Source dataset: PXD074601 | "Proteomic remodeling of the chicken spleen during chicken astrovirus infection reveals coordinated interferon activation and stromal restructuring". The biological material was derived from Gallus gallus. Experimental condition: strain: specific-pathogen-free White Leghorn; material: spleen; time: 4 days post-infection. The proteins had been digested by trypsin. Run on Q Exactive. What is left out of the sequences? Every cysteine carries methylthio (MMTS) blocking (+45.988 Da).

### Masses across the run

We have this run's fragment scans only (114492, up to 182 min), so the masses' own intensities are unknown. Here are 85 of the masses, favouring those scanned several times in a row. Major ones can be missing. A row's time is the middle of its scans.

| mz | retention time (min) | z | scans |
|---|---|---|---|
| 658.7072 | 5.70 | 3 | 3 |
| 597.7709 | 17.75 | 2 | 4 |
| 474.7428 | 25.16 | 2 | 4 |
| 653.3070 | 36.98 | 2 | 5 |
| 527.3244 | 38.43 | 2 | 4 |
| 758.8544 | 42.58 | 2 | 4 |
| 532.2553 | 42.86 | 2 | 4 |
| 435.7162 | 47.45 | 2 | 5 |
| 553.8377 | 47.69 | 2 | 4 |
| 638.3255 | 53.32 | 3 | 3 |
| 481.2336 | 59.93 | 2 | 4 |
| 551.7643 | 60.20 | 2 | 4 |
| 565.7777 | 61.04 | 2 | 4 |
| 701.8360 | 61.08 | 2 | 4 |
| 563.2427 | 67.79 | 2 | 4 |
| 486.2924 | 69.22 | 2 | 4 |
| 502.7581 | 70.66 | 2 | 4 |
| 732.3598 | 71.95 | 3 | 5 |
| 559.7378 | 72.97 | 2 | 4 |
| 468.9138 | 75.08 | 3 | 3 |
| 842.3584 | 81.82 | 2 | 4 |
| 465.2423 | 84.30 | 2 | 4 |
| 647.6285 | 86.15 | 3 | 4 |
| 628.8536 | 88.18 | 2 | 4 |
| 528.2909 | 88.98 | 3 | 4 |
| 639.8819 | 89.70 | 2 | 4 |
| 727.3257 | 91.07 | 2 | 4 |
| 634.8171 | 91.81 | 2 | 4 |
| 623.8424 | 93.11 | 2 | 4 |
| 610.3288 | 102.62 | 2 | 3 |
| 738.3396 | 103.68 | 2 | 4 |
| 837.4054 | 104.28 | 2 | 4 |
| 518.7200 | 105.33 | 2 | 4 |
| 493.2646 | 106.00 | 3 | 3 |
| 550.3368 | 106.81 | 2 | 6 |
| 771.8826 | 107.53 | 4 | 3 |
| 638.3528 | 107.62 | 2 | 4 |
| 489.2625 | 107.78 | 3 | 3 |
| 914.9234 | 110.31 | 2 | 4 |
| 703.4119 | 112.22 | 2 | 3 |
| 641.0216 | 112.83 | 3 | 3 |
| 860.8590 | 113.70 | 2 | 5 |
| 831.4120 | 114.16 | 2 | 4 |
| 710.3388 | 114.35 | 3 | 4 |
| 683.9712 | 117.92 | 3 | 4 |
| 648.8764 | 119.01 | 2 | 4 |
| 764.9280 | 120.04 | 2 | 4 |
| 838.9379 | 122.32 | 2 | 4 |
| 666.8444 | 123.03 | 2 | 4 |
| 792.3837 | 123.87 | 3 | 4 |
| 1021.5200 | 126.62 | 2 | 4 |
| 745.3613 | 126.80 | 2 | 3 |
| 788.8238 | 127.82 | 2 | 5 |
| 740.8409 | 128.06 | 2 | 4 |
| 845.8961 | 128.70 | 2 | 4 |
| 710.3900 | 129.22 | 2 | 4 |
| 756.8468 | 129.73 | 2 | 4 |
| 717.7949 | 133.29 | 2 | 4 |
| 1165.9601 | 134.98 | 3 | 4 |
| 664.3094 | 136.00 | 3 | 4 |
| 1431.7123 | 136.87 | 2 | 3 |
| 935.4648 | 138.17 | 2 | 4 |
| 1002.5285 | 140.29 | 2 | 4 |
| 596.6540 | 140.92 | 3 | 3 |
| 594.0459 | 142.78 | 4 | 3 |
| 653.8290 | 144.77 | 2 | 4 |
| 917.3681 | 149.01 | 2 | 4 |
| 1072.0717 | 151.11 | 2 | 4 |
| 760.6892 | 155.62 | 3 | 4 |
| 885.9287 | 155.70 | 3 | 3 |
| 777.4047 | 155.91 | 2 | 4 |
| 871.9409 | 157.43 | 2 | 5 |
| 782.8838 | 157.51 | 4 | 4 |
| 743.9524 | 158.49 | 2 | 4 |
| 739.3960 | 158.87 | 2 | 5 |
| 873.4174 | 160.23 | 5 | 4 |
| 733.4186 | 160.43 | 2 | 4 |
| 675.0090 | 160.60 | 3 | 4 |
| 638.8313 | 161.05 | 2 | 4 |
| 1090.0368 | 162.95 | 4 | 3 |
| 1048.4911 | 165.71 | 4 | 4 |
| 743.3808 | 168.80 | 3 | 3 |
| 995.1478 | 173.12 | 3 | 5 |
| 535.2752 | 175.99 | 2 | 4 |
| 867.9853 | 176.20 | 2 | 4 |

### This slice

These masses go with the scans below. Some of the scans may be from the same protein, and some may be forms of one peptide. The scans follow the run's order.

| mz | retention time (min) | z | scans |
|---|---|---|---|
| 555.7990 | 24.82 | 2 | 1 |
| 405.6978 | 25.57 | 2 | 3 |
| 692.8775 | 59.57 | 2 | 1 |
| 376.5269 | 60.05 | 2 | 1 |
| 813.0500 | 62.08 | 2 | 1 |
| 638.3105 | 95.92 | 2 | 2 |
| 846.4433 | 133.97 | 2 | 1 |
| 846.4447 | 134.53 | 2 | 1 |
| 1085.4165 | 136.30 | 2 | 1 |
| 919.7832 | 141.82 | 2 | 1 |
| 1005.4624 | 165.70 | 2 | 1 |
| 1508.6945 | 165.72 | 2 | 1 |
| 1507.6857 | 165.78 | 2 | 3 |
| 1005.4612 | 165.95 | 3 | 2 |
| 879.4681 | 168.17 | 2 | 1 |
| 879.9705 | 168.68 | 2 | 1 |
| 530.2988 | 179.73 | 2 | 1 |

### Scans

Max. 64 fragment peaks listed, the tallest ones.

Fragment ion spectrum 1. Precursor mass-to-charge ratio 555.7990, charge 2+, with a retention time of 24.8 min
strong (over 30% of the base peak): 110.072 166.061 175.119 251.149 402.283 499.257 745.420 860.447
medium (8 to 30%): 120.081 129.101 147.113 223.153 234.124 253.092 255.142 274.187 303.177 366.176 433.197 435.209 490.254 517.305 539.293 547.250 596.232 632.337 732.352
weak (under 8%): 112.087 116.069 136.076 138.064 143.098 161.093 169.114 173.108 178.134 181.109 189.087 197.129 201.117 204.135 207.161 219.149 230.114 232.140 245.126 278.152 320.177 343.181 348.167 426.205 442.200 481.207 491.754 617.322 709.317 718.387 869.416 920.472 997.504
Ions assigned:
ion	m/z
y1+ +K	147.113
y3+ +VR	402.283
y4+ +D	517.305
y5+ +D	632.337
y6+ +I	745.420
y7+ +D	860.447
y8+ +H	997.504
y8++	499.257
b2+ +IH	251.149
b3+ +D	366.176
b6+ +IDD	709.317
y1-H2O+	129.101
y8-H2O++	490.254
b3-H2O+	348.167
a2+	223.153
internal HD	253.092
internal HDID	481.207
immonium H	110.072
immonium R-NH3	112.087
Assignment: IHDIDDVRK
Certainty: 99%
Other possibilities: none in contention
Source protein: inorganic diphosphatase (PPA2, A0A8V0XKR9)

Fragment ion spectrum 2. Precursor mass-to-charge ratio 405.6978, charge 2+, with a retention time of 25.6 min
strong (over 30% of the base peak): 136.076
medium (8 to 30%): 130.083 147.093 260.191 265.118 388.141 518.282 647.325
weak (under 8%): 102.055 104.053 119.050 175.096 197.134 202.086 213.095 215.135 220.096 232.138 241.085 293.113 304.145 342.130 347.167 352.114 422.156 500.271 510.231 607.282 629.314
Ions assigned: no assignments
Assignment: unidentified

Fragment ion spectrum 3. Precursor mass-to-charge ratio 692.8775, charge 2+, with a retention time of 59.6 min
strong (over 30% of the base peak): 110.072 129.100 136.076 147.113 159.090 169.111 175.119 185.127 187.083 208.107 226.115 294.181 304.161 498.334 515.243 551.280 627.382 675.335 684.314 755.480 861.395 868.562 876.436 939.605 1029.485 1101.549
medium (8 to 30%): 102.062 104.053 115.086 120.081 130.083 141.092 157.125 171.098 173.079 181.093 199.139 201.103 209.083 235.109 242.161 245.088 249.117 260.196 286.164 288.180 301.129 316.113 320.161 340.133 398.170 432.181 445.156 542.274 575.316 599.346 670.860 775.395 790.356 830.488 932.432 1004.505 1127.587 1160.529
Ions assigned:
ion	m/z
y1+ +R	175.119
y4+ +PII	498.334
y5+ +E	627.382
y6+ +K	755.480
y7+ +L	868.562
y8+ +A	939.605
y10++ +EE	599.346
b3+ +ADE	316.113
b4+ +E	445.156
Assignment: ADEEALKEPIIR with an M+1 precursor
Certainty: 99%
Other possibilities: none in contention
Source protein: Methylcrotonoyl-CoA carboxylase beta chain, mitochondrial (MCCC2, F1P531)

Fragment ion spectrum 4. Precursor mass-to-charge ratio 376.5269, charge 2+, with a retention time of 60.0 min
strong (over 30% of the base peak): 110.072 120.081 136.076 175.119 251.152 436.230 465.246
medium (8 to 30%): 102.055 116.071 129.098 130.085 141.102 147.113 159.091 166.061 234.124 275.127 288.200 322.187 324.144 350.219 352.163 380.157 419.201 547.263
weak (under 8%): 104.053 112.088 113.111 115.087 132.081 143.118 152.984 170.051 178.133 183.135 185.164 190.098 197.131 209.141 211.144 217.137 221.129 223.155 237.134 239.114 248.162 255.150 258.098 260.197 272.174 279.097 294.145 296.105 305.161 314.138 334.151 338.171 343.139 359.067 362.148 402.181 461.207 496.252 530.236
Ions assigned: no assignments
Assignment: not identified

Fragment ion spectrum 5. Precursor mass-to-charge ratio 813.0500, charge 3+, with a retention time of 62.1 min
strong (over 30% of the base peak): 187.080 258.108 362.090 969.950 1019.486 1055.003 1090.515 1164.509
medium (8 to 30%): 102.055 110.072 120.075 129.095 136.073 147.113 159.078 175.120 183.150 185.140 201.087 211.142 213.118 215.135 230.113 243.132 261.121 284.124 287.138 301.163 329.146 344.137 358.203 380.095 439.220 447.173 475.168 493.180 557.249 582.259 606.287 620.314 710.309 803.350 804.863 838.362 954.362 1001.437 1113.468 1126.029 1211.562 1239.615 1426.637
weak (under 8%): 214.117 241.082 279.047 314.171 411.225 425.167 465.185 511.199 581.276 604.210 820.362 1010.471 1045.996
Ions assigned:
ion	m/z
y1+ +R	175.120
y4+ +NYE	581.276
y5+ +E	710.309
y6+ +Q	838.362
y7+ +Y	1001.437
y9+ +PL	1211.562
y9++	606.287
y12+ +AGS	1426.637
y17++	969.950
y18++ +V	1019.486
y19++ +A	1055.003
y20++ +A	1090.515
y21++ +A	1126.029
b3+ +GEA	258.108
b4+ +A	329.146
y2-NH3+	287.138
y6-H2O+	820.362
y18-H2O++	1010.471
y19-H2O++	1045.996
a2+	159.078
a3+	230.113
internal EA	201.087
internal AAA	214.117
internal PDA	284.124
internal GSR	301.163
immonium E	102.055
immonium Y	136.073
Assignment: GEAAAVGSRPDAGSPLYQENYER
Certainty: 99%
Other possibilities: none in contention
Source protein: Methylcrotonoyl-CoA carboxylase beta chain, mitochondrial (MCCC2, F1P531)

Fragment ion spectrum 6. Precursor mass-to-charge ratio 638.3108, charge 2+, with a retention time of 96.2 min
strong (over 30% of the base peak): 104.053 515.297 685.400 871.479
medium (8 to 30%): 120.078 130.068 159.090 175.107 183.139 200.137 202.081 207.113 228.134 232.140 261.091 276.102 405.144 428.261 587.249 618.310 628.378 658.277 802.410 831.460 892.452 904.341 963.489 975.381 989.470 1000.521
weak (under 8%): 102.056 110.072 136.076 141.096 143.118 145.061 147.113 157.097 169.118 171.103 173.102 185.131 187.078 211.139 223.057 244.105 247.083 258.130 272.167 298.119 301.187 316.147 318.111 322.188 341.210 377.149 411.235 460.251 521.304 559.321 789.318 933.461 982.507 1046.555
Ions assigned:
ion	m/z
y2+ +GR	232.140
y4+ +PV	428.261
y5+ +S	515.297
y6+ +L	628.378
y7+ +G	685.400
y8+ +W	871.479
y9+ +E	1000.521
b2+ +SG	145.061
b3+ +M	276.102
b4+ +E	405.144
y4-NH3+	411.235
y9-H2O+	982.507
a4+	377.149
internal VG	157.097
internal ME	261.091
internal GME	318.111
immonium E	102.056
immonium M	104.053
immonium W	159.090
Assignment: SGMEWGLSPVGR
Certainty: 99%
Other possibilities: none in contention
Source protein: Cytochrome c oxidase subunit 7B, mitochondrial (COX7B, A0A8V0YNA8)

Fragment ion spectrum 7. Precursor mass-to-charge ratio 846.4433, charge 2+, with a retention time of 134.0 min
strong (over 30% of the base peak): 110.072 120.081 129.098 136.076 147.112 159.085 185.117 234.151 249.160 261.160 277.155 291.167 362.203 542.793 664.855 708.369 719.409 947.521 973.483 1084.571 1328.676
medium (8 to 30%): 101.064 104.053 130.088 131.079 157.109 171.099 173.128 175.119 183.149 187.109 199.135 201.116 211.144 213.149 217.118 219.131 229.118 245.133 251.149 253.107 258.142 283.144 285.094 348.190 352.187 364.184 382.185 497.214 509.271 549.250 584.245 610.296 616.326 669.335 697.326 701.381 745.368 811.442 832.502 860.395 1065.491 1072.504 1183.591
Ions assigned:
ion	m/z
y1+ +K	147.112
y3+ +GS	291.167
y4+ +A	362.203
y5+ +F	509.271
y7+ +PL	719.409
y8+ +I	832.502
y9+ +D	947.521
y10+ +H	1084.571
y10++	542.793
y11++ +F	616.326
y12++ +P	664.855
y13++ +S	708.369
b2+ +YI	277.155
b3+ +S	364.184
b6+ +PFH	745.368
b7+ +D	860.395
b8+ +I	973.483
y1-NH3+	130.088
y2-NH3+	217.118
a2+	249.160
internal IP-CO	183.149
internal IP	211.144
internal DI	229.118
internal LF	261.160
internal PFH	382.185
internal PFHD	497.214
internal PFHDI	610.296
immonium H	110.072
immonium F	120.081
immonium Y	136.076
Assignment: YISPFHDIPLFAGSK
Certainty: 99%
Other possibilities: none in contention
Source protein: inorganic diphosphatase (PPA2, A0A8V0XKR9)

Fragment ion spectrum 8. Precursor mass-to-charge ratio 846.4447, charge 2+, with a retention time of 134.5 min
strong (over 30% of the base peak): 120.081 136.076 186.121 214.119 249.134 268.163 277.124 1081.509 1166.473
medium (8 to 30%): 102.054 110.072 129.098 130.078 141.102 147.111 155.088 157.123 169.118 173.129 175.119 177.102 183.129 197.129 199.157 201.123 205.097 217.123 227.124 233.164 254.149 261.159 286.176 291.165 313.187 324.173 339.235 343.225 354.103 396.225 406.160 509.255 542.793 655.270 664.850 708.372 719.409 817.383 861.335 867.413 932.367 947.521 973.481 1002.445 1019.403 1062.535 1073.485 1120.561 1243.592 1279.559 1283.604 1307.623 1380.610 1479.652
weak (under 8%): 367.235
Same precursor as scan 7. The peaks in common include scan 7's b8+, y1+, y3+, y7+, y9+, y10++, y12++ and y13++.
Ions assigned:
ion	m/z
y1+ +K	147.111
y3+ +GS	291.165
y7+	719.409
y9+ +DI	947.521
y10++ +H	542.793
y12++ +PF	664.850
y13++ +S	708.372
b8+	973.481
immonium H	110.072
immonium F	120.081
immonium Y	136.076
Assignment: YISPFHDIPLFAGSK
Certainty: 99%
Other possibilities: none in contention
Source protein: inorganic diphosphatase (PPA2, A0A8V0XKR9)

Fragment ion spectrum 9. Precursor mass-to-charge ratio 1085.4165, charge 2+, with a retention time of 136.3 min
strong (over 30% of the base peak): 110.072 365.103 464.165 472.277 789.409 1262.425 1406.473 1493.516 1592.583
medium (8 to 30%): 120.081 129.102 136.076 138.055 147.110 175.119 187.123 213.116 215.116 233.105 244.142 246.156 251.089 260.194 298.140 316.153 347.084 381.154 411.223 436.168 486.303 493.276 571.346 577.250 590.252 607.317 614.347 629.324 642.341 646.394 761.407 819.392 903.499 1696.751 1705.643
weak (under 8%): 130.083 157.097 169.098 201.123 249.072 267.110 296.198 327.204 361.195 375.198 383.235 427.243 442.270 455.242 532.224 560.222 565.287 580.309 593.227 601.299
Ions assigned:
ion	m/z
y1+ +R	175.119
y2+ +A	246.156
y3+ +E	375.198
y10+	1262.425
y12+ +GS	1406.473
y13+ +S	1493.516
y14+ +V	1592.583
y15+ +L	1705.643
b4+	464.165
b5+ +L	577.250
b3-H2O+	347.084
b5-NH3+	560.222
a4+	436.168
internal NVL	327.204
immonium F	120.081
Assignment: CTNVLVSGSPFCCSEEEAR with an M+1 precursor
Certainty: 90%
Other possibilities: none in contention
Source protein: inorganic diphosphatase (PPA2, A0A8V0XKR9)

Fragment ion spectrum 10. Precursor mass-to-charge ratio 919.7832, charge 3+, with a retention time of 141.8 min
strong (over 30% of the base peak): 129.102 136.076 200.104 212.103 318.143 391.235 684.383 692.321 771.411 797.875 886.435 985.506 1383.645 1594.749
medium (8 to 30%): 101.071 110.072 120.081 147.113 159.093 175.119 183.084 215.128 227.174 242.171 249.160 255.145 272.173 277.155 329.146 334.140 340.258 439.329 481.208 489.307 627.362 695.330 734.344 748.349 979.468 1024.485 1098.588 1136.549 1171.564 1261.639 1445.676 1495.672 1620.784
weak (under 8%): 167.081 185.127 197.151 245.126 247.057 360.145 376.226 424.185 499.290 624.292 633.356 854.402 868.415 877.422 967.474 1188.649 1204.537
Ions assigned:
ion	m/z
y1+ +R	175.119
y2+ +P	272.173
y4+ +NL	499.290
y6+ +GA	627.362
y7+ +G	684.383
y8+ +S	771.411
y9+ +D	886.435
y10+ +V	985.506
y11+ +L	1098.588
y12+ +Y	1261.639
y15+ +PCI	1620.784
b2+ +AQ	200.104
b3+ +E	329.146
b10+	1136.549
b13+ +PCI	1495.672
b13++	748.349
y2-NH3+	255.145
y5-NH3++	277.155
b15-H2O++	877.422
internal IA	185.127
internal PC	247.057
internal YLV	376.226
internal IYLV	489.307
immonium Q	101.071
immonium H	110.072
immonium Y	136.076
Assignment: AQEIAMQNHLPCIYLVDSGGANLPR with an M+1 precursor
Certainty: 99%
Other possibilities: none in contention
Source protein: Methylcrotonoyl-CoA carboxylase beta chain, mitochondrial (MCCC2, F1P531)

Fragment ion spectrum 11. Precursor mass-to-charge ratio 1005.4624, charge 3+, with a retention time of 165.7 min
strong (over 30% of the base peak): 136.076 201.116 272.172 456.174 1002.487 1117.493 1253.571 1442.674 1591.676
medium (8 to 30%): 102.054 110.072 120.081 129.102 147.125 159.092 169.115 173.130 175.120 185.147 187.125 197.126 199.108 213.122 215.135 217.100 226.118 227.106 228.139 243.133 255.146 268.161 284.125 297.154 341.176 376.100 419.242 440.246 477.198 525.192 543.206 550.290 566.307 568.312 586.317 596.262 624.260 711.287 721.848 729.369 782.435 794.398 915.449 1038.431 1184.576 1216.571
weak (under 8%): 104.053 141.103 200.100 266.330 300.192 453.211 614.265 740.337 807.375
Ions assigned:
ion	m/z
y1+ +R	175.120
y2+ +P	272.172
y3+ +F	419.242
y4+ +F	566.307
y5+ +Y	729.369
y6+ +W	915.449
y7+ +S	1002.487
y8+ +D	1117.493
y9+ +V	1216.571
y11+ +PE	1442.674
y11++	721.848
y12+ +C	1591.676
b3+ +SIV	300.192
b6+ +QSA	586.317
b8+ +PV	782.435
y2-NH3+	255.146
b6-H2O+	568.312
a2+	173.130
internal PAN[Deamidated]	284.125
internal CPE	376.100
internal PAN[Deamidated]GD	456.174
internal PAN[Deamidated]GDS	543.206
immonium E	102.054
immonium F	120.081
immonium Y	136.076
immonium W	159.092
Assignment: SIVQSAPVPAN[Deamidated]GDSVCPEVDSWYFFPR
Certainty: 85%
Other possibilities: something unlisted (confidence 15%)
Source protein: inorganic diphosphatase (PPA2, A0A8V0XKR9)

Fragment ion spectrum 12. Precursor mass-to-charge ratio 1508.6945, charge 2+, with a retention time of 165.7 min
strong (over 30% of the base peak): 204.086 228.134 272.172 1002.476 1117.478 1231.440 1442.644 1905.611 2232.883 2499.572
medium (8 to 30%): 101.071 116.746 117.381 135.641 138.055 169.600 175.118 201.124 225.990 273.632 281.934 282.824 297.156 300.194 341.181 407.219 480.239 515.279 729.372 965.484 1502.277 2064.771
Ions assigned:
ion	m/z
y1+ +R	175.118
y2+ +P	272.172
y5+ +YFF	729.372
y7+ +SW	1002.476
b2+ +SI	201.124
b3+ +V	300.194
b5+ +QS	515.279
immonium Q	101.071
Assignment: SIVQSAPVPAN[Deamidated]GDSVCPEVDSWYFFPR with an M+2 precursor
Certainty: 75%
Other possibilities: SIVQSAPVPANGDSVCPEVDSWYFFPR with an M+3 precursor (confidence 10%)
Deamidation and a 13C precursor both add about 1 Da.
Source protein: inorganic diphosphatase (PPA2, A0A8V0XKR9)

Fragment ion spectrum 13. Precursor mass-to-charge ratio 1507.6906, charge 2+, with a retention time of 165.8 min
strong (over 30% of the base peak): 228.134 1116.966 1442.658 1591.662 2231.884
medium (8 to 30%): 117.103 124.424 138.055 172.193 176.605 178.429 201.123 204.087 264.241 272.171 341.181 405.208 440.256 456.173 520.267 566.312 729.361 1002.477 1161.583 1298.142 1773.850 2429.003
The same neutral mass as scan 11, in a different charge state and at about the same time. Shared peaks include that scan's y2+, y4+, y5+, y7+, y11+ and y12+.
Ions assigned:
ion	m/z
y2+ +PR	272.171
y4+ +FF	566.312
y5+ +Y	729.361
y7+ +SW	1002.477
y11+	1442.658
y12+ +C	1591.662
y19++	1116.966
y21+ +PV	2429.003
b2+ +SI	201.123
internal VQ	228.134
internal PAN[Deamidated]GD	456.173
Assignment: SIVQSAPVPAN[Deamidated]GDSVCPEVDSWYFFPR
Certainty: 90%
Other possibilities: none in contention
Source protein: inorganic diphosphatase (PPA2, A0A8V0XKR9)

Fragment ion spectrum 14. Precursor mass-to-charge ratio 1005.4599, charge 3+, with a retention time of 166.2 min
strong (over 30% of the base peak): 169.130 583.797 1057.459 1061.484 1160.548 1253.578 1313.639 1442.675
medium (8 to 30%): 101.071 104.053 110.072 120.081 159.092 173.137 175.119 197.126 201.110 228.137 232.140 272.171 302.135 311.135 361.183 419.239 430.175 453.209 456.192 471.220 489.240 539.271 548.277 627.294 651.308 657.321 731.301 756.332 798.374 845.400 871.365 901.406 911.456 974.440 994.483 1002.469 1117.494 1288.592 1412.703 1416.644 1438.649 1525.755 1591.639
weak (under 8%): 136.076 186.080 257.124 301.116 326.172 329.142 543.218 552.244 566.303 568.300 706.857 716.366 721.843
Same precursor as scan 11. Recurring here: scan 11's y1+, y2+, y3+, y4+, y7+, y8+, y11+ and y11++.
Ions assigned:
ion	m/z
y1+ +R	175.119
y2+ +P	272.171
y3+ +F	419.239
y4+ +F	566.303
y7+ +SWY	1002.469
y8+ +D	1117.494
y11+ +PEV	1442.675
y11++	721.843
b6-H2O+	568.300
immonium Q	101.071
immonium F	120.081
immonium Y	136.076
immonium W	159.092
Assignment: SIVQSAPVPAN[Deamidated]GDSVCPEVDSWYFFPR
Certainty: 90%
Other possibilities: none in contention
Source protein: inorganic diphosphatase (PPA2, A0A8V0XKR9)

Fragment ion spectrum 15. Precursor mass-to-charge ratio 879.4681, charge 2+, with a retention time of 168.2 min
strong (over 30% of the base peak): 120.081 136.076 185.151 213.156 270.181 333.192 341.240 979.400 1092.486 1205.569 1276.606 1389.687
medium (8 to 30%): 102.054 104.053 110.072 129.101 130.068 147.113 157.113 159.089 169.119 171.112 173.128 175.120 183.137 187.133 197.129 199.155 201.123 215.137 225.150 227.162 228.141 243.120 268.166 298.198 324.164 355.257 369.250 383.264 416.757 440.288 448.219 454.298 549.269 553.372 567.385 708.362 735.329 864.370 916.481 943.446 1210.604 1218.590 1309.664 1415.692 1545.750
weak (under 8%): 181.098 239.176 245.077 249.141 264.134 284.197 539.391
Ions assigned:
ion	m/z
y1+ +K	147.113
y2+ +W	333.192
y3+ +D	448.219
y4+ +T	549.269
y6+ +GE	735.329
y7+ +E	864.370
y8+ +D	979.400
y9+ +L	1092.486
y10+ +L	1205.569
y11+ +A	1276.606
y12+ +L	1389.687
b3+ +VLG	270.181
b4+ +V	369.250
b6+ +LA	553.372
y1-H2O+	129.101
internal LG	171.112
internal DE	245.077
internal VLA	284.197
internal LGVL	383.264
immonium E	102.054
immonium W	159.089
Assignment: VLGVLALLDEGETDWK
Certainty: 99%
Other possibilities: none in contention
Source protein: inorganic diphosphatase (PPA2, A0A8V0XKR9)

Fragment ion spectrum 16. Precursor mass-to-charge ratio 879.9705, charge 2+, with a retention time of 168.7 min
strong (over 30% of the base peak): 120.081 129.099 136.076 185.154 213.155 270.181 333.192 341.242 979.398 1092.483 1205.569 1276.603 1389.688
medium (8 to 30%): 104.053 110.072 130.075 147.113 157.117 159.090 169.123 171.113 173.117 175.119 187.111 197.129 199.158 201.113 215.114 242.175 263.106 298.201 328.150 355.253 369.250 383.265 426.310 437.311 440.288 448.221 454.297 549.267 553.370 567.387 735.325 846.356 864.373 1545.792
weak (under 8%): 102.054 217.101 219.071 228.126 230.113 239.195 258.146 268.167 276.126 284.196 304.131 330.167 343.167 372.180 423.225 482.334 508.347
Ions assigned:
ion	m/z
y1+ +K	147.113
y2+ +W	333.192
y3+ +D	448.221
y4+ +T	549.267
y6+ +GE	735.325
y7+ +E	864.373
y8+ +D	979.398
y9+ +L	1092.483
y10+ +L	1205.569
y11+ +A	1276.603
y12+ +L	1389.688
y14+ +GV	1545.792
b3+ +VLG	270.181
b4+ +V	369.250
b5+ +L	482.334
b6+ +A	553.370
y7-H2O+	846.356
internal LG	171.113
internal VLA	284.196
internal LGVL	383.265
immonium E	102.054
immonium W	159.090
Assignment: VLGVLALLDEGETDWK with an M+1 precursor
Certainty: 99%
Other possibilities: none in contention
Source protein: inorganic diphosphatase (PPA2, A0A8V0XKR9)

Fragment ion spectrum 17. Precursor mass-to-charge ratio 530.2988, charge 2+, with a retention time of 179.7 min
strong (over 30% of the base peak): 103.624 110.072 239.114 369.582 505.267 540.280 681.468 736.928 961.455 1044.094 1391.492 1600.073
Ions assigned: no assignments
Assignment: not identified

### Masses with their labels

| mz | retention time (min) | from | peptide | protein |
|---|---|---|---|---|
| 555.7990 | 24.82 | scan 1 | IHDIDDVRK | PPA2 |
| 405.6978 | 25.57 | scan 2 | not assigned | - |
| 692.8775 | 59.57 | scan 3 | ADEEALKEPIIR with an M+1 precursor | MCCC2 |
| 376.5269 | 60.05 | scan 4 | not assigned | - |
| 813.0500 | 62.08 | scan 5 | GEAAAVGSRPDAGSPLYQENYER | MCCC2 |
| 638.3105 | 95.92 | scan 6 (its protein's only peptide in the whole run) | SGMEWGLSPVGR | COX7B (rests on one peptide) |
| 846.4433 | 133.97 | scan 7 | YISPFHDIPLFAGSK | PPA2 |
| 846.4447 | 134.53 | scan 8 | YISPFHDIPLFAGSK | PPA2 |
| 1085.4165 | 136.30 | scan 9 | CTNVLVSGSPFCCSEEEAR with an M+1 precursor | PPA2 |
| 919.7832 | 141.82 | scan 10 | AQEIAMQNHLPCIYLVDSGGANLPR with an M+1 precursor | MCCC2 |
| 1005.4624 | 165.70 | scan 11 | SIVQSAPVPAN[Deamidated]GDSVCPEVDSWYFFPR | PPA2 |
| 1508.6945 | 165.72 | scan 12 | SIVQSAPVPAN[Deamidated]GDSVCPEVDSWYFFPR with an M+2 precursor (uncertain) | PPA2 |
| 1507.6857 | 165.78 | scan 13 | SIVQSAPVPAN[Deamidated]GDSVCPEVDSWYFFPR | PPA2 |
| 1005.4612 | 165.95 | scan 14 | SIVQSAPVPAN[Deamidated]GDSVCPEVDSWYFFPR | PPA2 |
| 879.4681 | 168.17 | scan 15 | VLGVLALLDEGETDWK | PPA2 |
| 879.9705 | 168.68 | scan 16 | VLGVLALLDEGETDWK with an M+1 precursor | PPA2 |
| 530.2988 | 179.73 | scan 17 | not assigned | - |

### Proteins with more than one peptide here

- Scans 1, 7, 8, 9, 11, 12, 13, 14, 15 and 16: 5 peptides of inorganic diphosphatase (PPA2, A0A8V0XKR9). These scans cover residues 64-78, 193-208, 222-230 and 295-340 of its 342 residues.
- Scans 3, 5 and 10: 3 peptides of Methylcrotonoyl-CoA carboxylase beta chain, mitochondrial (MCCC2, F1P531). These scans cover residues 23-45, 153-177 and 497-508 of its 560 residues.